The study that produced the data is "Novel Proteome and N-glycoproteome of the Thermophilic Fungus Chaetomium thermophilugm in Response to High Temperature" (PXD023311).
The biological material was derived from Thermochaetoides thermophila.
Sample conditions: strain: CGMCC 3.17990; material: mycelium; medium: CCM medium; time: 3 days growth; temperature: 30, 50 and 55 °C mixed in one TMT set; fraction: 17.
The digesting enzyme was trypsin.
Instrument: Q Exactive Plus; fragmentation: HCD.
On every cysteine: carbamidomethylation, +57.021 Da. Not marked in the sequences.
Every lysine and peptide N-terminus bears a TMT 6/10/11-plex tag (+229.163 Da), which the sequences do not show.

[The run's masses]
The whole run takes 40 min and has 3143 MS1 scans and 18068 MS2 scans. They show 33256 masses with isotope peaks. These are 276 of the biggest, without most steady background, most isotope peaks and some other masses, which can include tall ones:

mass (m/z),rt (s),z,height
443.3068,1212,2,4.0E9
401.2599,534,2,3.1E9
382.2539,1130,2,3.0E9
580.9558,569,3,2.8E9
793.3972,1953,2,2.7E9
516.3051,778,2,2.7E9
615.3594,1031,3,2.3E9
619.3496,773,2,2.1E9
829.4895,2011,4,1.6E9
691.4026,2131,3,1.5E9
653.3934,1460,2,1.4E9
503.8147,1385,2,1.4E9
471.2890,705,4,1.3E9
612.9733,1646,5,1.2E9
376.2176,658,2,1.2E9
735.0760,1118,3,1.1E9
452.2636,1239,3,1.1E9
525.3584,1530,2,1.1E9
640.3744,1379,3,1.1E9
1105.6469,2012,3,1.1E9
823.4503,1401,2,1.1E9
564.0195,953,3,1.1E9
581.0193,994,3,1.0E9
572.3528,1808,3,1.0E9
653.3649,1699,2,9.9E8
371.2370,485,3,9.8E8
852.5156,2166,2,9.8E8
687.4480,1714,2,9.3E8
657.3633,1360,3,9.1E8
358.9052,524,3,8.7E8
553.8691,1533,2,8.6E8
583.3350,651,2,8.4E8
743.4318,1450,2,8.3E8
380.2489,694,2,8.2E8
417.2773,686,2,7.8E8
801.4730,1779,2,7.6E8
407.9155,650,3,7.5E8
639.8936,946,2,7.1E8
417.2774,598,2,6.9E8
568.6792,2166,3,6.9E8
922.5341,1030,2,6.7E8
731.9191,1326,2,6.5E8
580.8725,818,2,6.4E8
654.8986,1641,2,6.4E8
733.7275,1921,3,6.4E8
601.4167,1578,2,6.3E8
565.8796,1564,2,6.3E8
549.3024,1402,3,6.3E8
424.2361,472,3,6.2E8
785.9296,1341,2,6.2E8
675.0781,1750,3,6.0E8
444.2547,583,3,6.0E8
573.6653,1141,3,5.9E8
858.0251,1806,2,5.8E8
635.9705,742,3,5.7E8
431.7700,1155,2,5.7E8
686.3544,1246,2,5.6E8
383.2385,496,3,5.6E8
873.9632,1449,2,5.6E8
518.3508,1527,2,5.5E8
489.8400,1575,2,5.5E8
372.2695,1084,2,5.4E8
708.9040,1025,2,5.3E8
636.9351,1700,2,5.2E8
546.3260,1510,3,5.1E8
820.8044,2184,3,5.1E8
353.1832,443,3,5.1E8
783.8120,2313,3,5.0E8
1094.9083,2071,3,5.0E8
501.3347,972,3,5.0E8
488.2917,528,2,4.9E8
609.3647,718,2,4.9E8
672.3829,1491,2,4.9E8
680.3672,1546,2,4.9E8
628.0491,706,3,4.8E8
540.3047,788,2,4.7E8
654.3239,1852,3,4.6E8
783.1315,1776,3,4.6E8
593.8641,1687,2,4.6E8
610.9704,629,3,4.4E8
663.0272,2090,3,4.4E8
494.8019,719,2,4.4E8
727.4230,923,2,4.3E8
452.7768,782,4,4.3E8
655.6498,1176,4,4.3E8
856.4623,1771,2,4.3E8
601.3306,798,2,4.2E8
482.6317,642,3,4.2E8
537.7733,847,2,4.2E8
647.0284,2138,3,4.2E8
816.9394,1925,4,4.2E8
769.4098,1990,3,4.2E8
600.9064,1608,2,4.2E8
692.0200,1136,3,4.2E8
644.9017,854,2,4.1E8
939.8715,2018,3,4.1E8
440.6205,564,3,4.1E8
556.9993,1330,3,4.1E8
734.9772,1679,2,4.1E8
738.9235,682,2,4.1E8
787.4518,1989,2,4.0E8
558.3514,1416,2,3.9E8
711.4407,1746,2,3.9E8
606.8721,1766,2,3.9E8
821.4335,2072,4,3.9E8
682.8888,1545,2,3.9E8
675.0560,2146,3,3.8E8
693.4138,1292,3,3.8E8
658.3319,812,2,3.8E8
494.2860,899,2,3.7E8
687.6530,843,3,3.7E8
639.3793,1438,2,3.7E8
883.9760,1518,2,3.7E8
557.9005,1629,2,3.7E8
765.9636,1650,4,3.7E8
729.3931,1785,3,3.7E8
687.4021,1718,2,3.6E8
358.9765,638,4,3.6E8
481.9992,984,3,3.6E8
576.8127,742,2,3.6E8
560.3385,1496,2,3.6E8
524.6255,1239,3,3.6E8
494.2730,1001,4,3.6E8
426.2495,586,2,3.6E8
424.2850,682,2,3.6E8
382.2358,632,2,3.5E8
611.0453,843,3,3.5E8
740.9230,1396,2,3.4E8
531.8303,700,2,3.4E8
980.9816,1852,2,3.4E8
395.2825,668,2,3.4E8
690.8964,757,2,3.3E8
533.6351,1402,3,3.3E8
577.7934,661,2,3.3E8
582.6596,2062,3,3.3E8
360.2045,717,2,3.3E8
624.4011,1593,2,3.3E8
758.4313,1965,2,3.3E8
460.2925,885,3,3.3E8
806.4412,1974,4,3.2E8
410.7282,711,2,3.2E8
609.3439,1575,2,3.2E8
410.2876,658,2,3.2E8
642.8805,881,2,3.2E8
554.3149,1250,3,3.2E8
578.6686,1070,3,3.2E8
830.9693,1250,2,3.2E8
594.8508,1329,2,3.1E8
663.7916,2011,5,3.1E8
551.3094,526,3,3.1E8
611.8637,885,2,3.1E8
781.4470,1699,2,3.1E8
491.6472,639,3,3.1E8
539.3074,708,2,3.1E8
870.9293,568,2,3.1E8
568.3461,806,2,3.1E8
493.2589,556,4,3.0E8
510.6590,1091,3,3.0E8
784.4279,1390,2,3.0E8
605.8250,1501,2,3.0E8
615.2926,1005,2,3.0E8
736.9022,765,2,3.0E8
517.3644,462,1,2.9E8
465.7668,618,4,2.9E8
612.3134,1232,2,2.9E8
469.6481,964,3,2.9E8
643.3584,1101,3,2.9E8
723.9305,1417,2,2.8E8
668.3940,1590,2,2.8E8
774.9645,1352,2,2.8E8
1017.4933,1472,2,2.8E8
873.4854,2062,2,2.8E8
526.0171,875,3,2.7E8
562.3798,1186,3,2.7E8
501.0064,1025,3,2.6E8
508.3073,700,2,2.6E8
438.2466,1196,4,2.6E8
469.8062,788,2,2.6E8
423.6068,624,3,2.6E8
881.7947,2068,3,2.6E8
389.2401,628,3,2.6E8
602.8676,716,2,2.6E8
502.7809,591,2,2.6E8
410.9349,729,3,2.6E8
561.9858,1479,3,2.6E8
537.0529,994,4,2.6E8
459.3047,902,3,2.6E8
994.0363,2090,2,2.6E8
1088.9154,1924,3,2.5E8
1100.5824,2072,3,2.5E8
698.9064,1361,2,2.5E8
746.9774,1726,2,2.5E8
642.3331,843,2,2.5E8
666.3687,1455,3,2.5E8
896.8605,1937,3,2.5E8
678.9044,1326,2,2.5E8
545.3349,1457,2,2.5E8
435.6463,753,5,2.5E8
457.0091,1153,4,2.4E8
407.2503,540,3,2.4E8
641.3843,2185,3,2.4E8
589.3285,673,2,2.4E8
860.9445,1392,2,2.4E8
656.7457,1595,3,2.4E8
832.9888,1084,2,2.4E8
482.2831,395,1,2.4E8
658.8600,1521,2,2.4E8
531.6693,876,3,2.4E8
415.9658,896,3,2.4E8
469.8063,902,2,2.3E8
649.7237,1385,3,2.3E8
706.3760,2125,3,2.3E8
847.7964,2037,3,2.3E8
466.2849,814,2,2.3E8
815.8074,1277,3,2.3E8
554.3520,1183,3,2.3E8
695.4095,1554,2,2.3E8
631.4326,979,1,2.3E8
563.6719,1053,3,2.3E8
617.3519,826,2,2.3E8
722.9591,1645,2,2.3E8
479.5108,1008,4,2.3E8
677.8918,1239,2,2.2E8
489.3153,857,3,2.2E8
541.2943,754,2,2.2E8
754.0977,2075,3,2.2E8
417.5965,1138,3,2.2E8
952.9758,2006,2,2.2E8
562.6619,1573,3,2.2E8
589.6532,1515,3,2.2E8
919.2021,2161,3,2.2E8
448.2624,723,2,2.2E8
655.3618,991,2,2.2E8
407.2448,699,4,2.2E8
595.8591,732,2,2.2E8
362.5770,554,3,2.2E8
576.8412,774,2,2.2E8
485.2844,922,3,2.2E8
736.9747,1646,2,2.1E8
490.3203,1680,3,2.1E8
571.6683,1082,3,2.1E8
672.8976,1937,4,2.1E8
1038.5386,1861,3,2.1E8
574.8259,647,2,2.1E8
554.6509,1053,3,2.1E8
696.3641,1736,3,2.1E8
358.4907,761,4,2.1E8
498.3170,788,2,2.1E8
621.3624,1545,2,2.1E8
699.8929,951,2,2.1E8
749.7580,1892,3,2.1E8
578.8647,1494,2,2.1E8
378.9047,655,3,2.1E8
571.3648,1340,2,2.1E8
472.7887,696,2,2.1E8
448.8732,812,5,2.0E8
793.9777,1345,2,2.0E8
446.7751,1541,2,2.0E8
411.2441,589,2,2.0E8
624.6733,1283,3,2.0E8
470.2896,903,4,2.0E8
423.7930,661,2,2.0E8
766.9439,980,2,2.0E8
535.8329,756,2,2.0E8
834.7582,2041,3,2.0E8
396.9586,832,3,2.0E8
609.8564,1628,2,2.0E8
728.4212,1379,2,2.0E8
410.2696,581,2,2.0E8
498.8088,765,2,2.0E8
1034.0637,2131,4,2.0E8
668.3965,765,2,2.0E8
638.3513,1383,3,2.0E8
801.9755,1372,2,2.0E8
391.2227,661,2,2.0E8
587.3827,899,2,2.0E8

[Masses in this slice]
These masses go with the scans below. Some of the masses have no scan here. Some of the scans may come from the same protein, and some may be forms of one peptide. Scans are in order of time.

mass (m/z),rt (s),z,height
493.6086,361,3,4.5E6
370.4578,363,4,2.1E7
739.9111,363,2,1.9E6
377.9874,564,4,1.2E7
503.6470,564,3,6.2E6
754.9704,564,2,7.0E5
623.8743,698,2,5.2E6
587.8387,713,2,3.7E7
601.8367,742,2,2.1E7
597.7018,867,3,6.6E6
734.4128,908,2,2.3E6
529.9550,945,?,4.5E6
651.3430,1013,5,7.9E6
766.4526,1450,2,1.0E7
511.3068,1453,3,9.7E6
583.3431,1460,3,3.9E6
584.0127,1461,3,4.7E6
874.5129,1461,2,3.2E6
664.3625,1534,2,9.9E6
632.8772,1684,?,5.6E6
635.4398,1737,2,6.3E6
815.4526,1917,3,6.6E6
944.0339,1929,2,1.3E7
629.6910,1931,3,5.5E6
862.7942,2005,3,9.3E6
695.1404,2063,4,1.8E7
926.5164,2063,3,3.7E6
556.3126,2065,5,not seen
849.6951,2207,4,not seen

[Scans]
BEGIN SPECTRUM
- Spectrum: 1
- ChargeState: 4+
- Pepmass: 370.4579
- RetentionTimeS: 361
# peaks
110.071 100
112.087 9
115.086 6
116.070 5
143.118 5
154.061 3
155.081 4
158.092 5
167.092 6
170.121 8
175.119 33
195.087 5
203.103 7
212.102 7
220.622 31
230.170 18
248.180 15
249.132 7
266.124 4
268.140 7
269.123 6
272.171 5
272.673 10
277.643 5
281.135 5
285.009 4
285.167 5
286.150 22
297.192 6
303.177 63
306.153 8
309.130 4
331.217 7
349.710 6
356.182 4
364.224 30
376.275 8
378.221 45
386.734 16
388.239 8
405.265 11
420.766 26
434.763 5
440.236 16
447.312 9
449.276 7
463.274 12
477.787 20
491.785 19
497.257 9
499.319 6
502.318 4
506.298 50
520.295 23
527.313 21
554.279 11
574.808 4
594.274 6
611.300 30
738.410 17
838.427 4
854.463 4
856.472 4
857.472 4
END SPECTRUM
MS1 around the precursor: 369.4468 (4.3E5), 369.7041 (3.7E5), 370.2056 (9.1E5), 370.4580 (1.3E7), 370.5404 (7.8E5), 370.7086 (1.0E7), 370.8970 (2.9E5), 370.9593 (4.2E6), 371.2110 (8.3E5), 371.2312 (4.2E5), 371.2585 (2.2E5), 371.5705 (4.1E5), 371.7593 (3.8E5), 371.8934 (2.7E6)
Ion assignments: 110.071 -> H immonium, 112.087 -> R-NH3 immonium, 155.081 -> internal-PG, 158.092 -> y1-NH3+, 167.092 -> internal-GH-CO, 175.119 -> y1+, 195.087 -> internal-GH, 212.102 -> internal-PGG, 220.622 -> y3++, 230.170 -> whole tag, 249.132 -> y4++, 266.124 -> internal-HQ, 272.673 -> b3++, 277.643 -> y5++, 285.167 -> y2-H2O+, 286.150 -> y2-NH3+, 303.177 -> y2+, 306.153 -> y6++, 309.130 -> internal-GGGH, 331.217 -> b1+, 349.710 -> b5++, 378.221 -> b6++, 388.239 -> b2+, 434.763 -> b7++, 440.236 -> y3+, 463.274 -> b8++, 491.785 -> b9++, 497.257 -> y4+, 520.295 -> b10++, 527.313 -> b3-NH3+, 554.279 -> y5+, 574.808 -> y12++, 594.274 -> y6-NH3+, 611.300 -> y6+, 738.410 -> b6-NH3+, 838.427 -> y9+
Likeliest peptide: TGRPGGIGGGHQR - 99%
From: RNB domain-containing protein (CTHT_0027950, G0S7F4, Chaetomium thermophilum)

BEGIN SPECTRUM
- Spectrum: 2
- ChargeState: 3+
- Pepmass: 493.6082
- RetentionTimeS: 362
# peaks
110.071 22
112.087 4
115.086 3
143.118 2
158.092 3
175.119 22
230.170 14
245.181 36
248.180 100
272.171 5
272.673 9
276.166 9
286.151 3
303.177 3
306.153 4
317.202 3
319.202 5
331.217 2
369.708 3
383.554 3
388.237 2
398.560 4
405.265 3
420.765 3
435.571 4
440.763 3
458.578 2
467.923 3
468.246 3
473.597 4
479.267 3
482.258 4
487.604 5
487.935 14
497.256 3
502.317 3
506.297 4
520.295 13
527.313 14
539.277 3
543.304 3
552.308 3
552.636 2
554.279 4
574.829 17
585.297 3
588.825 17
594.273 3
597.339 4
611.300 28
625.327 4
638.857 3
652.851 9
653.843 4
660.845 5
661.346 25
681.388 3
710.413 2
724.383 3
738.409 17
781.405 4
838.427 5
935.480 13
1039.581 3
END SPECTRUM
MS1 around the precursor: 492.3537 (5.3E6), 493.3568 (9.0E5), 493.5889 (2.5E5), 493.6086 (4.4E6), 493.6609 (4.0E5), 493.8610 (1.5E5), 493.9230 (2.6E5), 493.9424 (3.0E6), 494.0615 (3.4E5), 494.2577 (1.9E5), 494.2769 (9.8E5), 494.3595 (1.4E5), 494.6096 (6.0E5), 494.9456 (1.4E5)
Same neutral mass as scan 1, at another charge and at about the same time. The peaks in common include scan 1's b10++, y1+, y2+, y4+, y5+, y6+, y6++ and y9+.
Ion assignments: 110.071 -> H immonium, 112.087 -> R-NH3 immonium, 158.092 -> y1-NH3+, 175.119 -> y1+, 230.170 -> whole tag, 272.673 -> b3++, 286.151 -> y2-NH3+, 303.177 -> y2+, 306.153 -> y6++, 331.217 -> b1+, 369.708 -> b6-NH3++, 388.237 -> b2+, 468.246 -> y10++, 487.604 -> parent-H2O+++, 487.935 -> parent-NH3+++, 497.256 -> y4+, 520.295 -> b10++, 527.313 -> b3-NH3+, 554.279 -> y5+, 588.825 -> b11++, 594.273 -> y6-NH3+, 611.300 -> y6+, 652.851 -> b12++, 681.388 -> b5-NH3+, 724.383 -> y7+, 738.409 -> b6-NH3+, 781.405 -> y8+, 838.427 -> y9+, 935.480 -> y10+, 1039.581 -> b10+
Likeliest peptide: TGRPGGIGGGHQR - 99%
From: RNB domain-containing protein (CTHT_0027950, G0S7F4, Chaetomium thermophilum)

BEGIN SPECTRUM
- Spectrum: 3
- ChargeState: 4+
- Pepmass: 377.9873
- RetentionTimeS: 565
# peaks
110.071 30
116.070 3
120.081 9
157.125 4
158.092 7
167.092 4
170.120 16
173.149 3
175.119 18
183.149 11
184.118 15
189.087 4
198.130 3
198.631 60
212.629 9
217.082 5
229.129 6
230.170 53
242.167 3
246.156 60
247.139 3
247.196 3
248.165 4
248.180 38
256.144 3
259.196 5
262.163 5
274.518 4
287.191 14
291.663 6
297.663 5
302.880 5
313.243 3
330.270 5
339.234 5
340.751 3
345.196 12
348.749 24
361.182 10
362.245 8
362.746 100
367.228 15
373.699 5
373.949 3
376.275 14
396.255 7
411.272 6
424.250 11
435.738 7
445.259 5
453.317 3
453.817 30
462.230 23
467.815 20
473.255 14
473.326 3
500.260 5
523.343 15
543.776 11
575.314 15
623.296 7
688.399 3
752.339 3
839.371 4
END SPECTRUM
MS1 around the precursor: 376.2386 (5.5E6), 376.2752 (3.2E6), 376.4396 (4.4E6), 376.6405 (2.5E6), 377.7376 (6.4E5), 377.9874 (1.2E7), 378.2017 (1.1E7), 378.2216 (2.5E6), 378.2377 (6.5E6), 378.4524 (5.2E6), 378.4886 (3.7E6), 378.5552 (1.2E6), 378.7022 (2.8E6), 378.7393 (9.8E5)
Ion assignments: 110.071 -> H immonium, 158.092 -> y1-NH3+, 175.119 -> y1+, 184.118 -> b1++, 189.087 -> internal-TD-CO, 217.082 -> internal-TD, 229.129 -> y2-NH3+, 230.170 -> whole tag, 242.167 -> b2+++, 246.156 -> y2+, 274.518 -> b3+++, 339.234 -> a1+, 361.182 -> y3+, 362.746 -> b2++, 367.228 -> b1+, 411.272 -> b3++, 462.230 -> y4+, 467.815 -> b4++, 575.314 -> y5+, 688.399 -> y6+
Likeliest peptide: HKPIITDAR - 99%
From: Pyrimidine-specific carbamoyl phosphate synthase-aspartate carbamoyl transferase (CTHT_0032600, G0S583, Chaetomium thermophilum)

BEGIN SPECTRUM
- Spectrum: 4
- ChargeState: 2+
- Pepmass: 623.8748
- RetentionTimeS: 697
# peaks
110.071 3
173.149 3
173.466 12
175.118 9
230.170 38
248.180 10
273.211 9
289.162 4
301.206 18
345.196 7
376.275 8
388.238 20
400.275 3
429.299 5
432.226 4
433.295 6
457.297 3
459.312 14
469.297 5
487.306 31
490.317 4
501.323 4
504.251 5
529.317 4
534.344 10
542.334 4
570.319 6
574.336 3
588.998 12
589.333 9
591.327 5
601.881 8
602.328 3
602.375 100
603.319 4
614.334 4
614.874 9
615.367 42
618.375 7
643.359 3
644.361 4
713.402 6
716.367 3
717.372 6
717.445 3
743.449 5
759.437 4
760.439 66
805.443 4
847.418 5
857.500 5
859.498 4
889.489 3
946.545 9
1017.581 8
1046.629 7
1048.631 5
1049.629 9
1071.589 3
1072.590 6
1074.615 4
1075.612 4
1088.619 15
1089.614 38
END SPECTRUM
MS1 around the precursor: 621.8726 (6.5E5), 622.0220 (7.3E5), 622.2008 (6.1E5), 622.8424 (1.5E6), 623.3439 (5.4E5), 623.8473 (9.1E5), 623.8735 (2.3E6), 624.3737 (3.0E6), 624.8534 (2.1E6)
Ion assignments: 230.170 -> whole tag, 273.211 -> a1+, 301.206 -> b1+, 376.275 -> y1+, 388.238 -> b2+, 433.295 -> y2+, 459.312 -> a3+, 469.297 -> b3-H2O+, 487.306 -> b3+, 534.344 -> y3+, 713.402 -> b5+, 760.439 -> y5+, 859.498 -> y6+, 946.545 -> y7+
Likeliest peptide: ASVPETGK - 99%
From: Glutaminase-like protein (CTHT_0062180, G0SE26, Chaetomium thermophilum)

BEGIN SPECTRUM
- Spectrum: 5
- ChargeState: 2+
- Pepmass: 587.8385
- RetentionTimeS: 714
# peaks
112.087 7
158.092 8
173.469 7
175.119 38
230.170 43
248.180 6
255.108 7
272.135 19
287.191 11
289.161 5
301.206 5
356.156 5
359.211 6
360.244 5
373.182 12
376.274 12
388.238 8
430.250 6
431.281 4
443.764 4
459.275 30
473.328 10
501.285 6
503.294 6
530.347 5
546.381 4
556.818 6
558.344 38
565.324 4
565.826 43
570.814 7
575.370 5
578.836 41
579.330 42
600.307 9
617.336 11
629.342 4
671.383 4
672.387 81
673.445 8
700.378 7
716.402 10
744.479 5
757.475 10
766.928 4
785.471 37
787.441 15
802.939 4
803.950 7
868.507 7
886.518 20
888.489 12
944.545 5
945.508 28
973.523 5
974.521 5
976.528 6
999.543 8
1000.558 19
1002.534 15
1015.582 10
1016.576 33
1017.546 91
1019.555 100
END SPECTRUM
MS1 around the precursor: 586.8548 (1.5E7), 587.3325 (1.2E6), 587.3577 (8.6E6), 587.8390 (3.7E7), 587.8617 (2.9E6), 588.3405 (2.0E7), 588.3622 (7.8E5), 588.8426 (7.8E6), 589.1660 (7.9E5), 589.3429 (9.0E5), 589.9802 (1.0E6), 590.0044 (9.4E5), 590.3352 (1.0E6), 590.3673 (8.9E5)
Ion assignments: 112.087 -> R-NH3 immonium, 158.092 -> y1-NH3+, 175.119 -> y1+, 230.170 -> whole tag, 272.135 -> y2-NH3+, 287.191 -> b1+, 289.161 -> y2+, 360.244 -> a2+, 373.182 -> y3-NH3+, 388.238 -> b2+, 431.281 -> a3+, 459.275 -> b3+, 503.294 -> y4+, 530.347 -> a4+, 558.344 -> b4+, 578.836 -> parent-H2O++, 579.330 -> parent-NH3++, 600.307 -> y5-NH3+, 617.336 -> y5+, 672.387 -> b5+, 716.402 -> y6+, 757.475 -> a6+, 785.471 -> b6+, 787.441 -> y7+, 868.507 -> b7-H2O+, 886.518 -> b7+, 888.489 -> y8+, 1000.558 -> b8+
Likeliest peptide: GTAVNLTNR - 99%
From: RNB domain-containing protein (CTHT_0027950, G0S7F4, Chaetomium thermophilum)

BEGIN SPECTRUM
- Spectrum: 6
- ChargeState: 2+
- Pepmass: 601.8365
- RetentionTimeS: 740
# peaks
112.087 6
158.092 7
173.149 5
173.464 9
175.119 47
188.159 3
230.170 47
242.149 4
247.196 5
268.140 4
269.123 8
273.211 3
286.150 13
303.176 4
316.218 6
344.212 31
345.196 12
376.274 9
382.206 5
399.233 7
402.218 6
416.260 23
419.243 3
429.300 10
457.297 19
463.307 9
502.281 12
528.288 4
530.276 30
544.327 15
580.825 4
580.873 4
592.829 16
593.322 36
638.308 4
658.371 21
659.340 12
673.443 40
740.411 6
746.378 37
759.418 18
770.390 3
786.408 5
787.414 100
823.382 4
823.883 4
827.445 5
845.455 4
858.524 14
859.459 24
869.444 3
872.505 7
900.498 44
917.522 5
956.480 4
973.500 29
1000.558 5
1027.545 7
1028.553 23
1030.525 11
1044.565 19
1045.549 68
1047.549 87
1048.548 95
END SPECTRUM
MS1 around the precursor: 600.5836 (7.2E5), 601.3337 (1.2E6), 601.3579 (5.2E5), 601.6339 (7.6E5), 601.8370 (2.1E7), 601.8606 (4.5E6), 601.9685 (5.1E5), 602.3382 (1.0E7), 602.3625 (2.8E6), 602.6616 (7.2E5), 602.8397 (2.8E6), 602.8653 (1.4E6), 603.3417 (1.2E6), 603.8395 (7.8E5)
Ion assignments: 112.087 -> R-NH3 immonium, 158.092 -> y1-NH3+, 175.119 -> y1+, 230.170 -> whole tag, 242.149 -> internal-LQ, 286.150 -> y2-NH3+, 303.176 -> y2+, 316.218 -> a1+, 344.212 -> b1+, 399.233 -> y3-NH3+, 416.260 -> y3+, 429.300 -> a2+, 457.297 -> b2+, 544.327 -> b3+, 592.829 -> parent-H2O++, 593.322 -> parent-NH3++, 658.371 -> b5+, 659.340 -> y6+, 746.378 -> y7+, 759.418 -> a6+, 770.390 -> b6-NH3+, 787.414 -> b6+, 859.459 -> y8+, 872.505 -> a7+, 900.498 -> b7+, 1000.558 -> a8+, 1028.553 -> b8+
Likeliest peptide: NLSGGELQR - 99%
From: Translation initiation factor RLI1 (RLI1, G0SEV9, Chaetomium thermophilum)

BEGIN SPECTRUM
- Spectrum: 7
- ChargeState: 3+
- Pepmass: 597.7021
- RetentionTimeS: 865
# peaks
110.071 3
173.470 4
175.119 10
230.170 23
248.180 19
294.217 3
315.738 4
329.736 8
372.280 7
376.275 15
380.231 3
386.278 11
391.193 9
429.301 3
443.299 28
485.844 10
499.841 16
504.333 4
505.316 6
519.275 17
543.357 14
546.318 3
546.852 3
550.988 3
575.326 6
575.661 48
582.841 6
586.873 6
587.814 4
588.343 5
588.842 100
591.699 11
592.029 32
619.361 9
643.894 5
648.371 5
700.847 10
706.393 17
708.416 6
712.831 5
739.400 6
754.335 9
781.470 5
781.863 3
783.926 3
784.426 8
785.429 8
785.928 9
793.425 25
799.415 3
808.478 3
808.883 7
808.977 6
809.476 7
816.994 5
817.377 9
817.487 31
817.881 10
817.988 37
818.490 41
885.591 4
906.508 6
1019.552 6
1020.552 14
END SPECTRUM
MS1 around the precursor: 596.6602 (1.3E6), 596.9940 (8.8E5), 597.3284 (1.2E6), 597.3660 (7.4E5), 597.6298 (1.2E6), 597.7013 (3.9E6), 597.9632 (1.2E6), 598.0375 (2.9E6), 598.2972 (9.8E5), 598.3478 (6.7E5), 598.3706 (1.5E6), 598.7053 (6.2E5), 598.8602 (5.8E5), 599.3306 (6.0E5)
Ion assignments: 230.170 -> whole tag, 294.217 -> b1++, 329.736 -> b2++, 376.275 -> y1+, 386.278 -> b3++, 443.299 -> b4++, 499.841 -> b5++, 505.316 -> y2+, 543.357 -> b6++, 586.873 -> b7++, 591.699 -> parent-H2O+++, 592.029 -> parent-NH3+++, 619.361 -> y3+, 643.894 -> b8++, 706.393 -> y4+, 708.416 -> b9++, 793.425 -> y5+, 885.591 -> b4+, 906.508 -> y6+, 1020.552 -> y7+
Likeliest peptide: KAINLSSNEK - 99%
From: Myosin-1 (CTHT_0058670, G0SCX1, Chaetomium thermophilum)

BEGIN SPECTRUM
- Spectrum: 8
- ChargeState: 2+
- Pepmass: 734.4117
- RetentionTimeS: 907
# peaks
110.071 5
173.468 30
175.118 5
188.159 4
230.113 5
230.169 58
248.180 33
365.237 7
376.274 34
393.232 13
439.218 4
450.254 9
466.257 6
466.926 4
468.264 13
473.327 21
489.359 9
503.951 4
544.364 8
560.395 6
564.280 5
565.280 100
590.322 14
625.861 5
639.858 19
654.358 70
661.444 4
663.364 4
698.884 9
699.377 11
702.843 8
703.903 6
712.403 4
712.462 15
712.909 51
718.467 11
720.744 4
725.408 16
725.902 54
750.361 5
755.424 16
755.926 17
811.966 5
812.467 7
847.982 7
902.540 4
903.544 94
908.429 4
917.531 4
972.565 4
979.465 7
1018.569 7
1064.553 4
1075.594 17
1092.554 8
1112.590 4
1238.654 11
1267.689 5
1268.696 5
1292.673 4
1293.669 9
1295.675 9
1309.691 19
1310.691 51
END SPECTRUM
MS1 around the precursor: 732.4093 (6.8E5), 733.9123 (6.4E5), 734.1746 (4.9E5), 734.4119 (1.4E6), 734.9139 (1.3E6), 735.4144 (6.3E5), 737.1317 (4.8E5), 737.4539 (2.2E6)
Ion assignments: 230.113 -> internal-GTA, 230.169 -> whole tag, 365.237 -> a1+, 376.274 -> y1+, 393.232 -> b1+, 450.254 -> b2+, 489.359 -> y2+, 560.395 -> y3+, 565.280 -> b3+, 661.444 -> y4+, 718.467 -> y5+, 725.408 -> parent-H2O++, 725.902 -> parent-NH3++, 750.361 -> b5+, 903.544 -> y7+, 908.429 -> b7+, 979.465 -> b8+, 1018.569 -> y8+, 1064.553 -> a9+, 1075.594 -> y9+, 1092.554 -> b9+
Likeliest peptide: YGN(+0.98)GQGTALK - 99%
From: Glutaminase-like protein (CTHT_0062180, G0SE26, Chaetomium thermophilum)

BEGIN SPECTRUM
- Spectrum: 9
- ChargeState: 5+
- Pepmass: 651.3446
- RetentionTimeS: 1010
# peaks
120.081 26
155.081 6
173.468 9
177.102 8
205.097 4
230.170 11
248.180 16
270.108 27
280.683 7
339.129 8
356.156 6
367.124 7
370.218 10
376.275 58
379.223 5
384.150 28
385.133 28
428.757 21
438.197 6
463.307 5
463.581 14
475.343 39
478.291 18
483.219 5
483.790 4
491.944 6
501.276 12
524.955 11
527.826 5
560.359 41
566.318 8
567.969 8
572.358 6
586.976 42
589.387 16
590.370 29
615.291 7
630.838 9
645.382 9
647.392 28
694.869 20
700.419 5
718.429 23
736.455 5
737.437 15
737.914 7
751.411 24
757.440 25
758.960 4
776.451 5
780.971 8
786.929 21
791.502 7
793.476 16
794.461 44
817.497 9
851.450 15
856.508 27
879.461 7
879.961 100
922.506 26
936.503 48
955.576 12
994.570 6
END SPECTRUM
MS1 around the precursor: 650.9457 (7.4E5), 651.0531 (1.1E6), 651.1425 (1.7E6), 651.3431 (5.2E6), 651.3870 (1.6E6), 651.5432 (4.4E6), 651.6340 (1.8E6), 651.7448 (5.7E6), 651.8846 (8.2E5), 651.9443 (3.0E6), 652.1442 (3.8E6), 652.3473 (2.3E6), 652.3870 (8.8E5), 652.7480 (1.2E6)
Ion assignments: -
Likeliest peptide: unassigned

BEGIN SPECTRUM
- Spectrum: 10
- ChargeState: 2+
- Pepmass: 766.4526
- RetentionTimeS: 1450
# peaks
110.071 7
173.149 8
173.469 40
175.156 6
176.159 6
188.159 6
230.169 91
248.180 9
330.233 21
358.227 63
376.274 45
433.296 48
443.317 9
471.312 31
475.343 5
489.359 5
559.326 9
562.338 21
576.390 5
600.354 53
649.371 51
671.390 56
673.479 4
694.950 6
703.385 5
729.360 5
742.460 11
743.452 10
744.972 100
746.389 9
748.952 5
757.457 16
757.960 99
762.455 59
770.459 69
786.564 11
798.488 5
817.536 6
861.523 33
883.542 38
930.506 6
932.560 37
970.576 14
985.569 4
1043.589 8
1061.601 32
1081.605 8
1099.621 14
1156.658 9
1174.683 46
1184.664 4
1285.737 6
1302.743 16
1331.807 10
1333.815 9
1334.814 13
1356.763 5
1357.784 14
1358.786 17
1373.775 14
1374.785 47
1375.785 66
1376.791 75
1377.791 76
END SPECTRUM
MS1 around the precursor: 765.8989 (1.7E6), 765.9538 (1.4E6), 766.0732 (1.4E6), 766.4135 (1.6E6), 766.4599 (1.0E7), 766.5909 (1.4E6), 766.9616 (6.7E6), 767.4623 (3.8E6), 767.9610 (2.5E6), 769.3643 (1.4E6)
Ion assignments: 230.169 -> whole tag, 330.233 -> a1+, 358.227 -> b1+, 376.274 -> y1+, 433.296 -> y2+, 443.317 -> a2+, 471.312 -> b2+, 562.338 -> y3+, 600.354 -> b3+, 649.371 -> y4+, 671.390 -> b4+, 742.460 -> a5+, 757.457 -> parent-H2O++, 762.455 -> y5+, 770.459 -> b5+, 861.523 -> y6+, 883.542 -> b6+, 932.560 -> y7+, 970.576 -> b7+, 1043.589 -> y8-H2O+, 1061.601 -> y8+, 1081.605 -> b8-H2O+, 1099.621 -> b8+, 1174.683 -> y9+
Likeliest peptide: QLEAVLSEGK - 90%
From: RNB domain-containing protein (CTHT_0027950, G0S7F4, Chaetomium thermophilum)

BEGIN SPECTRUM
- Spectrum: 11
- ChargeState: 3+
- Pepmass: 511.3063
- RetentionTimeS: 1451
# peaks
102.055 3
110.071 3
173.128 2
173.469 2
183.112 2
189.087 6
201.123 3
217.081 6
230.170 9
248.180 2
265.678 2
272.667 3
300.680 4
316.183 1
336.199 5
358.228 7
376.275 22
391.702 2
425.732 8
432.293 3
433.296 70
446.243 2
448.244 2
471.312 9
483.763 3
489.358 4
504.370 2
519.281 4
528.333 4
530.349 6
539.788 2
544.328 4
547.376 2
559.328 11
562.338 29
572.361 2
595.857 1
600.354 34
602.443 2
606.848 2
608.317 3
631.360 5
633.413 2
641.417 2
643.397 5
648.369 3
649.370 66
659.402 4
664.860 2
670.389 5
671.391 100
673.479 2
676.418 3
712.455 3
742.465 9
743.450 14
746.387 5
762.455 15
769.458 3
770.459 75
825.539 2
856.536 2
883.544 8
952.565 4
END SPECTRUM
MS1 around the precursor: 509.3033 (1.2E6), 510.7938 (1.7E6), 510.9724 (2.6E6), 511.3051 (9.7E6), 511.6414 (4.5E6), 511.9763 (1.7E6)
The same neutral mass as scan 10, in a different charge state and at about the same time. Recurring here: that scan's b4+, b5+, b6+, y1+, y2+, y3+, y4+ and y5+.
Ion assignments: 102.055 -> E immonium, 173.128 -> internal-LS-CO, 183.112 -> internal-LS-H2O, 189.087 -> internal-SE-CO, 201.123 -> internal-LS, 217.081 -> internal-SE, 230.170 -> whole tag, 272.667 -> y3-H2O++, 316.183 -> y4-H2O++, 358.228 -> b1+, 376.275 -> y1+, 433.296 -> y2+, 471.312 -> b2+, 544.328 -> y3-H2O+, 562.338 -> y3+, 572.361 -> a3+, 600.354 -> b3+, 631.360 -> y4-H2O+, 643.397 -> a4+, 649.370 -> y4+, 671.391 -> b4+, 742.465 -> a5+, 762.455 -> y5+, 770.459 -> b5+, 883.544 -> b6+, 952.565 -> b7-H2O+
Likeliest peptide: QLEAVLSEGK - 99%
From: RNB domain-containing protein (CTHT_0027950, G0S7F4, Chaetomium thermophilum)

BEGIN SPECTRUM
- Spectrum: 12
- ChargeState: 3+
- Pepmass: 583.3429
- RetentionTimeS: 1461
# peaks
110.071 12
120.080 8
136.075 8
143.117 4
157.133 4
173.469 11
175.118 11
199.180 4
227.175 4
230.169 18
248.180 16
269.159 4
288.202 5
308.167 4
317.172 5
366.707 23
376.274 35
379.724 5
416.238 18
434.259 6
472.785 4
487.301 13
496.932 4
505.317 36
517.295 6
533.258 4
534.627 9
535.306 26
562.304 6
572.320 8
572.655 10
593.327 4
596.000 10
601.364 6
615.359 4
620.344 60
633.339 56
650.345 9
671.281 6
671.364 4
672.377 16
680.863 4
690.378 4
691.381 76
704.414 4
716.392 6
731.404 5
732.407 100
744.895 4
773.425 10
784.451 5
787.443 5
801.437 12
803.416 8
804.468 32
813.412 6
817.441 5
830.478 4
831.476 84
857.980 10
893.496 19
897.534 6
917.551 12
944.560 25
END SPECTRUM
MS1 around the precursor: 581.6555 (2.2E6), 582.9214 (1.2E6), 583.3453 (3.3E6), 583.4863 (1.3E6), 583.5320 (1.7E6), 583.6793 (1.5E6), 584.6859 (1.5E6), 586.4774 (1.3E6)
Ion assignments: 199.180 -> internal-LL-CO, 227.175 -> internal-LL, 230.169 -> whole tag, 376.274 -> y1+, 505.317 -> y2+, 562.304 -> b4+, 620.344 -> y3+, 633.339 -> b5+, 691.381 -> y4+, 704.414 -> a6+, 732.407 -> b6+, 787.443 -> y5-NH3+, 804.468 -> y5+, 831.476 -> b7+, 917.551 -> y6+, 944.560 -> b8+
Likeliest peptide: SGSTAVVLLADEK - 99%
From: Uncharacterized protein (CTHT_0051220, G0SDB8, Chaetomium thermophilum)

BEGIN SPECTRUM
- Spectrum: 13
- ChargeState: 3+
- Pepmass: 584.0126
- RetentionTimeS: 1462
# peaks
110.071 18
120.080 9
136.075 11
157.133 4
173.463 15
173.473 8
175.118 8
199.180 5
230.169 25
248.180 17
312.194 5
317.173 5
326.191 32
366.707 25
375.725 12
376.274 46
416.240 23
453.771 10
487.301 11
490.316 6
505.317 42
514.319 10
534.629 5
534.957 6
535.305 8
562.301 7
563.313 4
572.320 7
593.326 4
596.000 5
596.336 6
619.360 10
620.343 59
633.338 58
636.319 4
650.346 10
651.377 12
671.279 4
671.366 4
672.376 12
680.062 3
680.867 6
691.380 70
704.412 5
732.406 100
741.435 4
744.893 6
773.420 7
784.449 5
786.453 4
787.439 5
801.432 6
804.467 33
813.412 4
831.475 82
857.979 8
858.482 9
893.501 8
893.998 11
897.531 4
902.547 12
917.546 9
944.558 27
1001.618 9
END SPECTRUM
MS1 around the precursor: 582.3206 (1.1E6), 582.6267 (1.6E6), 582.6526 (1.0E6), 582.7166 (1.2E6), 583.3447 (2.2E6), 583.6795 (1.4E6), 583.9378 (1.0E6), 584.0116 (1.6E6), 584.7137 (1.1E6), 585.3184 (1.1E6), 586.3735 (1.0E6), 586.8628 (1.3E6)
Ion assignments: 230.169 -> whole tag, 376.274 -> y1+, 487.301 -> y2-H2O+, 505.317 -> y2+, 562.301 -> b4+, 620.343 -> y3+, 633.338 -> b5+, 691.380 -> y4+, 704.412 -> a6+, 732.406 -> b6+, 786.453 -> y5-H2O+, 787.439 -> y5-NH3+, 804.467 -> y5+, 831.475 -> b7+, 917.546 -> y6+, 944.558 -> b8+
Likeliest peptide: SGSTAVVLLADEK picked at isotope +2 - 99%
From: Uncharacterized protein (CTHT_0051220, G0SDB8, Chaetomium thermophilum)

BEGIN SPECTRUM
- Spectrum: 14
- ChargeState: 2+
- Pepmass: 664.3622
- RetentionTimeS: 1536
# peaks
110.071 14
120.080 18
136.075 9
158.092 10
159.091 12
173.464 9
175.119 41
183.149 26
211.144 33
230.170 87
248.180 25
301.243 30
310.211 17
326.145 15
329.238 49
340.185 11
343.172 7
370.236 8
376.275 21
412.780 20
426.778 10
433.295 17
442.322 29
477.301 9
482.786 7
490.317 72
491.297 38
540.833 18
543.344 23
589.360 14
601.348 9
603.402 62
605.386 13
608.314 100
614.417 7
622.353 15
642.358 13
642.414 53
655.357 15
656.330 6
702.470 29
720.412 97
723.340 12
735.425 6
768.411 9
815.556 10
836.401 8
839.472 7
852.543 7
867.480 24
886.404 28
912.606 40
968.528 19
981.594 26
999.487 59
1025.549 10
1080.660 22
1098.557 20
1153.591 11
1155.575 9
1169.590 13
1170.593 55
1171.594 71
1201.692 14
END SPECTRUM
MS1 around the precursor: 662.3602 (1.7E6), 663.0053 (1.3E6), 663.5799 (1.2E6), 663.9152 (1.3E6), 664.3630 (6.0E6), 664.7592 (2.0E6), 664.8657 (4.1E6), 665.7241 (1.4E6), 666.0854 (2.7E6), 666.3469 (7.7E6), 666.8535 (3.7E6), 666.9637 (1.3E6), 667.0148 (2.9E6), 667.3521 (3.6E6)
Ion assignments: 120.080 -> F immonium, 136.075 -> Y immonium, 158.092 -> y1-NH3+, 175.119 -> y1+, 230.170 -> whole tag, 301.243 -> a1+, 329.238 -> b1+, 343.172 -> y3-NH3+, 442.322 -> b2+, 605.386 -> b3+, 608.314 -> y5+, 655.357 -> parent-H2O++, 720.412 -> b4+, 723.340 -> y6+, 867.480 -> b5+, 886.404 -> y7+, 968.528 -> b6+, 999.487 -> y8+, 1025.549 -> b7+
Likeliest peptide: VLYDFTGQR - 99%
From: Myosin-1 (CTHT_0058670, G0SCX1, Chaetomium thermophilum)

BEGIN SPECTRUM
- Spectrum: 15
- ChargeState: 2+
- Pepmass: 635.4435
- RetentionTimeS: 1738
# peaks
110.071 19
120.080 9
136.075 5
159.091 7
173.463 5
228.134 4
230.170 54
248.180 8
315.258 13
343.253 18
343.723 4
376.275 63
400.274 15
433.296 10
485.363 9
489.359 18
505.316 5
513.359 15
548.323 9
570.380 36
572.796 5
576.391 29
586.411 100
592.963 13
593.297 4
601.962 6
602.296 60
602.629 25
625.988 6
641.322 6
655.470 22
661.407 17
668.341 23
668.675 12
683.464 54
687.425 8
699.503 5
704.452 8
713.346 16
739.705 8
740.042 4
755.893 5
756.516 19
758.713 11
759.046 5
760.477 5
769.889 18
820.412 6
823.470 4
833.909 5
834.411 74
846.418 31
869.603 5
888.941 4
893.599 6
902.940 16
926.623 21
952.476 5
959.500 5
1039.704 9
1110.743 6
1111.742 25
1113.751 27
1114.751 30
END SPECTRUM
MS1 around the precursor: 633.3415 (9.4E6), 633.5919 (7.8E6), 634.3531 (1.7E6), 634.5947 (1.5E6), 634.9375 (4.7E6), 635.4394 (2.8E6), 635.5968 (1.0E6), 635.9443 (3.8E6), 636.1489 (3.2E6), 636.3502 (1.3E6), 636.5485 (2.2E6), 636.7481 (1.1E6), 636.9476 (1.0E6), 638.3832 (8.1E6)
Ion assignments: 228.134 -> internal-GLG, 230.170 -> whole tag, 315.258 -> a1+, 343.253 -> b1+, 376.275 -> y1+, 400.274 -> b2+, 485.363 -> a3+, 489.359 -> y2+, 513.359 -> b3+, 570.380 -> b4+, 586.411 -> y3+, 655.470 -> a5+, 683.464 -> b5+, 756.516 -> y5+, 869.603 -> y6+, 893.599 -> b7+, 926.623 -> y7+
Likeliest peptide: LGLGIPLK picked at isotope +1 - 90%
From: Pyrimidine-specific carbamoyl phosphate synthase-aspartate carbamoyl transferase (CTHT_0032600, G0S583, Chaetomium thermophilum)

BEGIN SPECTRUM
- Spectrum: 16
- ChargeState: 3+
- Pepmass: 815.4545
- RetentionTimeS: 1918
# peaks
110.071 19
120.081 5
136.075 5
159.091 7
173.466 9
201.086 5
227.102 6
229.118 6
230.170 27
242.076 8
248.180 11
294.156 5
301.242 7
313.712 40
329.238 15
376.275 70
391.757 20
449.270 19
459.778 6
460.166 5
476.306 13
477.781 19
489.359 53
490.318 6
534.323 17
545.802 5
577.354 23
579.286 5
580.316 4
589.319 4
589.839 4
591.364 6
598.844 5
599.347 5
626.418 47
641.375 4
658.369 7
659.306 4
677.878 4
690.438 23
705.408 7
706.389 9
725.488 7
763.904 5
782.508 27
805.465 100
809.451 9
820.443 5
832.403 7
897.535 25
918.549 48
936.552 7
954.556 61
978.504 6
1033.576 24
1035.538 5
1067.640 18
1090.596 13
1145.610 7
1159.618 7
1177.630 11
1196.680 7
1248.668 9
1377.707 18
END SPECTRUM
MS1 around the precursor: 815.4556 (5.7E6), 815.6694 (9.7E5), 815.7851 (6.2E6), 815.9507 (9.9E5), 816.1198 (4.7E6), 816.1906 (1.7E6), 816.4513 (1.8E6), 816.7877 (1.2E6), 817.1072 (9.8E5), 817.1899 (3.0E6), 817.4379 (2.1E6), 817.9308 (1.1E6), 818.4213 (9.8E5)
Ion assignments: 110.071 -> H immonium, 120.081 -> F immonium, 201.086 -> internal-AE, 229.118 -> internal-LD, 230.170 -> whole tag, 294.156 -> internal-GVH, 301.242 -> a1+, 313.712 -> y3++, 329.238 -> b1+, 376.275 -> y1+, 391.757 -> y5++, 449.270 -> y6++, 476.306 -> b2+, 477.781 -> y7++, 489.359 -> y2+, 534.323 -> y8++, 577.354 -> b3+, 589.839 -> y9-H2O++, 598.844 -> y9++, 599.347 -> y9++ isotope, 626.418 -> y3+, 677.878 -> y11++, 690.438 -> b4+, 706.389 -> y12++, 725.488 -> y4+, 782.508 -> y5+, 805.465 -> b5+, 809.451 -> parent-NH3+++, 897.535 -> y6+, 918.549 -> b6+, 954.556 -> y7+, 1067.640 -> y8+, 1159.618 -> b9-NH3+, 1196.680 -> y9+
Likeliest peptide: VFTLDLNGSAELGN(+0.98)GVHIK picked at isotope +1 - 90%
From: RNB domain-containing protein (CTHT_0027950, G0S7F4, Chaetomium thermophilum)

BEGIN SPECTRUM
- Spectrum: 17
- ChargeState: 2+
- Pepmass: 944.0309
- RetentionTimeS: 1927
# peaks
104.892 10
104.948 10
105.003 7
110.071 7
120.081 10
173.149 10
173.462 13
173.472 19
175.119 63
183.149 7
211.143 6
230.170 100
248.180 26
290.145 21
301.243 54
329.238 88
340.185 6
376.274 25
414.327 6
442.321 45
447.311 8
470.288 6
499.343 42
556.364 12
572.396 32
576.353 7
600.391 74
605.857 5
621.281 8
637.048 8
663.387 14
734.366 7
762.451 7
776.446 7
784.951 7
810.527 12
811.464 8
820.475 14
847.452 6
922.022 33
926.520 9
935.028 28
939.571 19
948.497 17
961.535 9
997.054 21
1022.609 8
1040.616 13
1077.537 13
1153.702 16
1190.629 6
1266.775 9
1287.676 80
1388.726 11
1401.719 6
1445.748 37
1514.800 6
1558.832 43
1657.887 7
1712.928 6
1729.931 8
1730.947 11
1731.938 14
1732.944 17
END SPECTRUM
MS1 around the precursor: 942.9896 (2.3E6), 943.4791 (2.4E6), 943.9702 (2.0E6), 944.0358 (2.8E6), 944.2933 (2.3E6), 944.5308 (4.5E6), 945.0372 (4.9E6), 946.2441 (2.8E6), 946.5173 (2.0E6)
Ion assignments: 175.119 -> y1+, 183.149 -> internal-PI-CO, 211.143 -> internal-PI, 230.170 -> whole tag, 290.145 -> y2+, 301.243 -> a1+, 329.238 -> b1+, 340.185 -> internal-PIE, 414.327 -> a2+, 442.321 -> b2+, 499.343 -> b3+, 572.396 -> a4+, 600.391 -> b4+, 621.281 -> y5+, 734.366 -> y6+, 810.527 -> b6+, 847.452 -> y7+, 935.028 -> parent-H2O++, 939.571 -> b7+, 948.497 -> y8+, 1022.609 -> b8-H2O+, 1040.616 -> b8+, 1077.537 -> y9+, 1153.702 -> b9+, 1190.629 -> y10+, 1266.775 -> b10+, 1287.676 -> y11+, 1388.726 -> y12+, 1445.748 -> y13+, 1558.832 -> y14+
Likeliest peptide: VLGTPIETIITTEDR - 99%
From: Pyrimidine-specific carbamoyl phosphate synthase-aspartate carbamoyl transferase (CTHT_0032600, G0S583, Chaetomium thermophilum)

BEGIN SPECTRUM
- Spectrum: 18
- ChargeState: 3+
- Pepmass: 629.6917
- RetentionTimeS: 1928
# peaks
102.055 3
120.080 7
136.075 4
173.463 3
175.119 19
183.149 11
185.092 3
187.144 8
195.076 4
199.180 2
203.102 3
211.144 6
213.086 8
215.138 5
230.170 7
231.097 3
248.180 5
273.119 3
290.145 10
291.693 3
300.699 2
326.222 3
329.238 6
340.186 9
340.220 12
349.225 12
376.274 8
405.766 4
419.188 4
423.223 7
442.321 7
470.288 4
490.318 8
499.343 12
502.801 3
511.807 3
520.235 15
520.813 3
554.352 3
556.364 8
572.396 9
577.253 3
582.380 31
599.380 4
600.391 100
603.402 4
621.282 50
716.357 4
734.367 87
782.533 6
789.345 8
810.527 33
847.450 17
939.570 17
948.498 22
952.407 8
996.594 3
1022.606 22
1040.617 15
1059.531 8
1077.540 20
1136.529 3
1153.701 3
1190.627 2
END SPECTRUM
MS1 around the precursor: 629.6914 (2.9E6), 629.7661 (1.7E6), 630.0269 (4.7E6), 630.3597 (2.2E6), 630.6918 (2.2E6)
The same neutral mass as scan 17, at another charge and at about the same time. Shared peaks include that scan's y1+, y2+, y5+, y6+, y7+, y8+, y9+ and y10+.
Ion assignments: 102.055 -> E immonium, 175.119 -> y1+, 183.149 -> internal-PI-CO, 185.092 -> internal-TT-H2O, 187.144 -> internal-TI-CO, 203.102 -> internal-TT, 211.144 -> internal-PI, 213.086 -> internal-ET-H2O, 215.138 -> internal-TI, 230.170 -> whole tag, 231.097 -> internal-ET, 273.119 -> y2-NH3+, 290.145 -> y2+, 329.238 -> b1+, 340.186 -> internal-PIE, 419.188 -> y3+, 442.321 -> b2+, 499.343 -> b3+, 520.235 -> y4+, 572.396 -> a4+, 582.380 -> b4-H2O+, 600.391 -> b4+, 621.282 -> y5+, 716.357 -> y6-H2O+, 734.367 -> y6+, 782.533 -> a6+, 810.527 -> b6+, 847.450 -> y7+, 939.570 -> b7+, 948.498 -> y8+, 1022.606 -> b8-H2O+, 1040.617 -> b8+, 1059.531 -> y9-H2O+, 1077.540 -> y9+, 1153.701 -> b9+, 1190.627 -> y10+
Likeliest peptide: VLGTPIETIITTEDR - 99%
From: Pyrimidine-specific carbamoyl phosphate synthase-aspartate carbamoyl transferase (CTHT_0032600, G0S583, Chaetomium thermophilum)

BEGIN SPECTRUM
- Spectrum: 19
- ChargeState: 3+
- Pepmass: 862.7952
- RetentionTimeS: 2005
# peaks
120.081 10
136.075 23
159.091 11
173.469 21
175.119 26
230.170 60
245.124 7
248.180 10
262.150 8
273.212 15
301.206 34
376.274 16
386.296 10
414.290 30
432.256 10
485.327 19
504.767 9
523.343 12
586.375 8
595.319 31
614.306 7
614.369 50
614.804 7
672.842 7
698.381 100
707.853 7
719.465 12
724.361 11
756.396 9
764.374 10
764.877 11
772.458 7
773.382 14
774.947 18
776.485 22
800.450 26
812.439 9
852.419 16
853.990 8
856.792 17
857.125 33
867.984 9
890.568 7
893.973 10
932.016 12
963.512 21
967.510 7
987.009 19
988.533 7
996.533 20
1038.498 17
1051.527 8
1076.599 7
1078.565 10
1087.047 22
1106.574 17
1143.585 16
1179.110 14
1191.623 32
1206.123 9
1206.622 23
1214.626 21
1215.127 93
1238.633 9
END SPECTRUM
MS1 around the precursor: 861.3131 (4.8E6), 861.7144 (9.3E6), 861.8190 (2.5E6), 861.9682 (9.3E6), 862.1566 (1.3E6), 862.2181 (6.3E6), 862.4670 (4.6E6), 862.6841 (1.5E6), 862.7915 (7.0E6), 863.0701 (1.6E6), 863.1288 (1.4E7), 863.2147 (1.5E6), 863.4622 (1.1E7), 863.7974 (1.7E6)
Ion assignments: 136.075 -> Y immonium, 159.091 -> W immonium, 175.119 -> y1+, 230.170 -> whole tag, 245.124 -> y2-NH3+, 262.150 -> y2+, 273.212 -> a1+, 301.206 -> b1+, 386.296 -> a2+, 414.290 -> b2+, 432.256 -> y4+, 485.327 -> b3+, 586.375 -> a4+, 595.319 -> y5+, 614.369 -> b4+, 698.381 -> y9++, 724.361 -> y6+, 772.458 -> a5+, 774.947 -> b9++, 800.450 -> b5+, 812.439 -> y11++, 852.419 -> y7+, 856.792 -> parent-H2O+++, 857.125 -> parent-NH3+++, 867.984 -> b10++, 893.973 -> y12++, 932.016 -> b11++, 963.512 -> b6+, 987.009 -> y13++, 996.533 -> b12++, 1038.498 -> y8+, 1051.527 -> y14++, 1076.599 -> b7+, 1087.047 -> y15++, 1106.574 -> b14++, 1143.585 -> y16++, 1191.623 -> b8+
Likeliest peptide: AIAEWYIDKWQEYGISR - 99%
From: Glutaminase-like protein (CTHT_0062180, G0SE26, Chaetomium thermophilum)

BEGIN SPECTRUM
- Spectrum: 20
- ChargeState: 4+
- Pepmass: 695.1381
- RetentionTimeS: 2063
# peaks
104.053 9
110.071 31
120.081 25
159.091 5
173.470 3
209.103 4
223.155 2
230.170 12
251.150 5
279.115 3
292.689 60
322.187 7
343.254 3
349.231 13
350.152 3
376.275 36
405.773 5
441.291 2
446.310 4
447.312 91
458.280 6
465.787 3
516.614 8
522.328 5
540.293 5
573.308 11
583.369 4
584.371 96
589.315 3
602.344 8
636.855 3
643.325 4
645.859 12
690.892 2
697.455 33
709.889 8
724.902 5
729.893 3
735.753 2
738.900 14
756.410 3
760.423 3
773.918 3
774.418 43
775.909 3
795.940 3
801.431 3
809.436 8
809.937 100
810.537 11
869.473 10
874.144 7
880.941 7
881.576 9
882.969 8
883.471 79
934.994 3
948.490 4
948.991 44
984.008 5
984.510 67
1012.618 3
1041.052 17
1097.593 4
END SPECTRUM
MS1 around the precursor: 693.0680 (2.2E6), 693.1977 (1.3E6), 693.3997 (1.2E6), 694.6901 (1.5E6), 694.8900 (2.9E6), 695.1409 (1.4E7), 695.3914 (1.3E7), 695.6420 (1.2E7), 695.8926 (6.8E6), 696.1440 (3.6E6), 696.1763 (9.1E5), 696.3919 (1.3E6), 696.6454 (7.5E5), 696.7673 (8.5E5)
Ion assignments: 104.053 -> M immonium, 110.071 -> H immonium, 120.081 -> F immonium, 159.091 -> W immonium, 209.103 -> internal-HA, 223.155 -> internal-LH-CO, 230.170 -> whole tag, 251.150 -> internal-LH, 279.115 -> internal-FM, 292.689 -> y3++, 322.187 -> internal-LHA, 343.254 -> b1+, 349.231 -> y4++, 350.152 -> internal-AFM, 376.275 -> y1+, 405.773 -> y5++, 441.291 -> y6++, 447.312 -> y2+, 458.280 -> b2+, 465.787 -> b4++, 522.328 -> b5++, 573.308 -> b3+, 584.371 -> y3+, 602.344 -> b6++, 636.855 -> b7-H2O++, 645.859 -> b7++, 697.455 -> y4+, 729.893 -> b8-H2O++, 735.753 -> y15+++, 738.900 -> b8++, 774.418 -> b9++, 801.431 -> b17+++, 809.937 -> b10++, 810.537 -> y5+, 881.576 -> y6+, 883.471 -> b11++, 948.991 -> b12++, 984.510 -> b13++, 1012.618 -> y7+, 1041.052 -> b14++, 1097.593 -> b15++
Likeliest peptide: IDDKLCSWAAFMALLHAK - 99%
From: Aminopeptidase-like protein (CTHT_0065300, G0SG74, Chaetomium thermophilum)

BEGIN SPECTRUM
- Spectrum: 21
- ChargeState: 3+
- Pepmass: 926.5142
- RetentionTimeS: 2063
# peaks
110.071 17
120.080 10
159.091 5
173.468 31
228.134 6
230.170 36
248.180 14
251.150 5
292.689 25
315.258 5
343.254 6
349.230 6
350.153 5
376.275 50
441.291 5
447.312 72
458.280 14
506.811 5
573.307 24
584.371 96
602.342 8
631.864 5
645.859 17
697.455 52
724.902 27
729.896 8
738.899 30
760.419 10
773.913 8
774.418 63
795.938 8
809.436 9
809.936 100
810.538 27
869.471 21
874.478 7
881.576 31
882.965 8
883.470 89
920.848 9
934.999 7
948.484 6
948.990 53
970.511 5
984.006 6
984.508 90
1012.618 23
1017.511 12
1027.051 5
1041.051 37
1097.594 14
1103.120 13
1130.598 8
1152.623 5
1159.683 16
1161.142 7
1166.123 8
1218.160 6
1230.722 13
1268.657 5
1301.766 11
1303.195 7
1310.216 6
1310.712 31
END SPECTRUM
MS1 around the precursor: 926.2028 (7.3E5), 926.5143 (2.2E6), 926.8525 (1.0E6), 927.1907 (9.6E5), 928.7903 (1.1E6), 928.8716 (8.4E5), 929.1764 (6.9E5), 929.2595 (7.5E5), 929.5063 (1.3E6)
Same neutral mass as scan 20, at another charge and at about the same time. The peaks in common include that scan's y3+, y3++, y4+, y4++, y5+, y6+, y6++ and y7+.
Ion assignments: 110.071 -> H immonium, 120.080 -> F immonium, 159.091 -> W immonium, 230.170 -> whole tag, 251.150 -> internal-LH, 292.689 -> y3++, 315.258 -> a1+, 343.254 -> b1+, 349.230 -> y4++, 350.153 -> internal-AFM, 376.275 -> y1+, 441.291 -> y6++, 447.312 -> y2+, 458.280 -> b2+, 506.811 -> y7++, 573.307 -> b3+, 584.371 -> y3+, 602.342 -> b6++, 645.859 -> b7++, 697.455 -> y4+, 729.896 -> b8-H2O++, 738.899 -> b8++, 774.418 -> b9++, 809.936 -> b10++, 810.538 -> y5+, 881.576 -> y6+, 883.470 -> b11++, 920.848 -> parent-NH3+++, 948.990 -> b12++, 984.508 -> b13++, 1012.618 -> y7+, 1041.051 -> b14++, 1097.594 -> b15++, 1103.120 -> y15++, 1159.683 -> y8+, 1166.123 -> b16++, 1218.160 -> y17++, 1230.722 -> y9+, 1301.766 -> y10+
Likeliest peptide: IDDKLCSWAAFMALLHAK - 99%
From: Aminopeptidase-like protein (CTHT_0065300, G0SG74, Chaetomium thermophilum)

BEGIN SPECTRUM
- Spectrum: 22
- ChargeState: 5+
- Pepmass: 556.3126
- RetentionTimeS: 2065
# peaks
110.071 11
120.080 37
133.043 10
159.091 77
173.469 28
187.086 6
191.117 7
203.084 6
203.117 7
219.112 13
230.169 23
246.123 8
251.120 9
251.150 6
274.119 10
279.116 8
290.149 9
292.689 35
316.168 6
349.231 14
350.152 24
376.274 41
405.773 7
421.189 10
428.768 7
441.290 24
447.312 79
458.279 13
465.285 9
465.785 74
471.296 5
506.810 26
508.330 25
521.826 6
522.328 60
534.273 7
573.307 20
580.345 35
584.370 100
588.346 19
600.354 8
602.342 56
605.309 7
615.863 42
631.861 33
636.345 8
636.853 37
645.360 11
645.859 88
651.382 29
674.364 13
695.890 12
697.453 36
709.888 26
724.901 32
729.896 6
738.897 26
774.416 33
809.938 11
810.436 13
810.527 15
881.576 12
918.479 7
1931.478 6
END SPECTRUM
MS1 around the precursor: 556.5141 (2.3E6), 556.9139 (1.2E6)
The same neutral mass as scan 20, in a different charge state and at about the same time. Recurring here: scan 20's y2+, y3+, y3++, y4+, y4++, y5++, y6+ and y6++.
Ion assignments: 110.071 -> H immonium, 120.080 -> F immonium, 133.043 -> C(cam) immonium, 159.091 -> W immonium, 191.117 -> internal-AF-CO, 203.084 -> internal-MA, 219.112 -> internal-AF, 230.169 -> whole tag, 246.123 -> internal-SW-CO, 251.120 -> internal-FM-CO, 251.150 -> internal-LH, 274.119 -> internal-SW, 279.116 -> internal-FM, 290.149 -> internal-AAF, 292.689 -> y3++, 316.168 -> internal-MAL, 349.231 -> y4++, 350.152 -> internal-AFM, 376.274 -> y1+, 405.773 -> y5++, 421.189 -> internal-AAFM, 441.290 -> y6++, 447.312 -> y2+, 458.279 -> b2+, 465.785 -> b4++, 506.810 -> y7++, 522.328 -> b5++, 573.307 -> b3+, 580.345 -> y8++, 584.370 -> y3+, 602.342 -> b6++, 615.863 -> y9++, 636.853 -> b7-H2O++, 645.859 -> b7++, 651.382 -> y10++, 697.453 -> y4+, 729.896 -> b8-H2O++, 738.897 -> b8++, 774.416 -> b9++, 809.938 -> b10++, 810.436 -> b10++ isotope, 881.576 -> y6+
Likeliest peptide: IDDKLCSWAAFMALLHAK - 99%
From: Aminopeptidase-like protein (CTHT_0065300, G0SG74, Chaetomium thermophilum)

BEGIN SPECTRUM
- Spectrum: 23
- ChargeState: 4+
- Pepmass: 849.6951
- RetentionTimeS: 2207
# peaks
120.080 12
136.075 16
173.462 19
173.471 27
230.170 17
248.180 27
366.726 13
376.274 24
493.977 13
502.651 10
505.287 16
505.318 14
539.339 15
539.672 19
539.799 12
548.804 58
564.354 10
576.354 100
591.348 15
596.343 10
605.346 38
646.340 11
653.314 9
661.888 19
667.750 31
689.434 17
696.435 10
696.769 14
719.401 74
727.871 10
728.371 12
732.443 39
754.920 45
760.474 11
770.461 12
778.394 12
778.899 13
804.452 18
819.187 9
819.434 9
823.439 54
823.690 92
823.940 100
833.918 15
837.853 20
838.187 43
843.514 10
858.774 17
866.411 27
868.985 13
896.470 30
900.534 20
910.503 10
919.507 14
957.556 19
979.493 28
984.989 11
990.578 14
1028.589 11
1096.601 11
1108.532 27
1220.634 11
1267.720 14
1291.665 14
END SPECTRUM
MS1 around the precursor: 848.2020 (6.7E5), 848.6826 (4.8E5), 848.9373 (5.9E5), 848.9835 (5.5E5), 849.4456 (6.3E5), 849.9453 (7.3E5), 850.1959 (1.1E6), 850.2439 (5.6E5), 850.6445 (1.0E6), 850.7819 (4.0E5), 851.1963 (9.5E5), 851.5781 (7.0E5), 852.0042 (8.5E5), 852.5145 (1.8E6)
Ion assignments: -
Likeliest peptide: unassigned

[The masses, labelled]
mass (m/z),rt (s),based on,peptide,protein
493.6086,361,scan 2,TGRPGGIGGGHQR,RNB domain-containing protein (G0S7F4)
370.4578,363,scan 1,TGRPGGIGGGHQR,RNB domain-containing protein (G0S7F4)
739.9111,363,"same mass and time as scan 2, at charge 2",TGRPGGIGGGHQR,RNB domain-containing protein (G0S7F4)
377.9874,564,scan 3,HKPIITDAR,Pyrimidine-specific carbamoyl phosphate synthase-aspartate carbamoyl transferase (G0S583)
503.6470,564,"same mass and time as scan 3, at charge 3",HKPIITDAR,Pyrimidine-specific carbamoyl phosphate synthase-aspartate carbamoyl transferase (G0S583)
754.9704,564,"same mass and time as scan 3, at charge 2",HKPIITDAR,Pyrimidine-specific carbamoyl phosphate synthase-aspartate carbamoyl transferase (G0S583)
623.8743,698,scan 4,ASVPETGK,Glutaminase-like protein (G0SE26)
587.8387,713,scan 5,GTAVNLTNR,RNB domain-containing protein (G0S7F4)
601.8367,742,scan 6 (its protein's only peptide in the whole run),NLSGGELQR,RLI1 (rests on one peptide)
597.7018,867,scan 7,KAINLSSNEK,Myosin-1 (G0SCX1)
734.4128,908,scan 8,YGN(+0.98)GQGTALK,Glutaminase-like protein (G0SE26)
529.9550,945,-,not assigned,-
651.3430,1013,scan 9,not assigned,-
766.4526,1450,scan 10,QLEAVLSEGK,RNB domain-containing protein (G0S7F4)
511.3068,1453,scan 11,QLEAVLSEGK,RNB domain-containing protein (G0S7F4)
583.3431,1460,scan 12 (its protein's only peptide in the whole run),SGSTAVVLLADEK,Uncharacterized protein (G0SDB8) (rests on one peptide)
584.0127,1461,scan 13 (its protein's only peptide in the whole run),SGSTAVVLLADEK picked at isotope +2,Uncharacterized protein (G0SDB8) (rests on one peptide)
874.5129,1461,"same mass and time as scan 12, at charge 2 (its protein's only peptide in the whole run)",SGSTAVVLLADEK,Uncharacterized protein (G0SDB8) (rests on one peptide)
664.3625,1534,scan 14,VLYDFTGQR,Myosin-1 (G0SCX1)
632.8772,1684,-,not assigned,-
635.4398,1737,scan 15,LGLGIPLK picked at isotope +1,Pyrimidine-specific carbamoyl phosphate synthase-aspartate carbamoyl transferase (G0S583)
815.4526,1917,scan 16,VFTLDLNGSAELGN(+0.98)GVHIK picked at isotope +1,RNB domain-containing protein (G0S7F4)
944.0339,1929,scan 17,VLGTPIETIITTEDR,Pyrimidine-specific carbamoyl phosphate synthase-aspartate carbamoyl transferase (G0S583)
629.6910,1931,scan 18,VLGTPIETIITTEDR,Pyrimidine-specific carbamoyl phosphate synthase-aspartate carbamoyl transferase (G0S583)
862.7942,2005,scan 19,AIAEWYIDKWQEYGISR,Glutaminase-like protein (G0SE26)
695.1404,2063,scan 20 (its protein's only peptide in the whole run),IDDKLCSWAAFMALLHAK,Aminopeptidase-like protein (G0SG74) (rests on one peptide)
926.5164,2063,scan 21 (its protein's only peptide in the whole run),IDDKLCSWAAFMALLHAK,Aminopeptidase-like protein (G0SG74) (rests on one peptide)
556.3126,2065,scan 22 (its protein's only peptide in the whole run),IDDKLCSWAAFMALLHAK,Aminopeptidase-like protein (G0SG74) (rests on one peptide)
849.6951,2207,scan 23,not assigned,-

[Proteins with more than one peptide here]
- Scans 1, 2, 5, 10, 11 and 16: 4 peptides of RNB domain-containing protein (CTHT_0027950, G0S7F4, Chaetomium thermophilum). These scans cover residues 162-174, 737-755, 789-797 and 1056-1065 of its 1348 residues.
- Scans 3, 15, 17 and 18: 3 peptides of Pyrimidine-specific carbamoyl phosphate synthase-aspartate carbamoyl transferase (CTHT_0032600, G0S583, Chaetomium thermophilum). These scans cover residues 561-575, 769-776 and 1643-1651 of its 2253 residues.
- Scans 4, 8 and 19: 3 peptides of Glutaminase-like protein (CTHT_0062180, G0SE26, Chaetomium thermophilum). These scans cover residues 61-68, 183-192 and 597-613 of its 823 residues.
- Scans 7 and 14: 2 peptides of Myosin-1 (CTHT_0058670, G0SCX1, Chaetomium thermophilum). These scans cover residues 804-813 and 1067-1075 of its 1214 residues.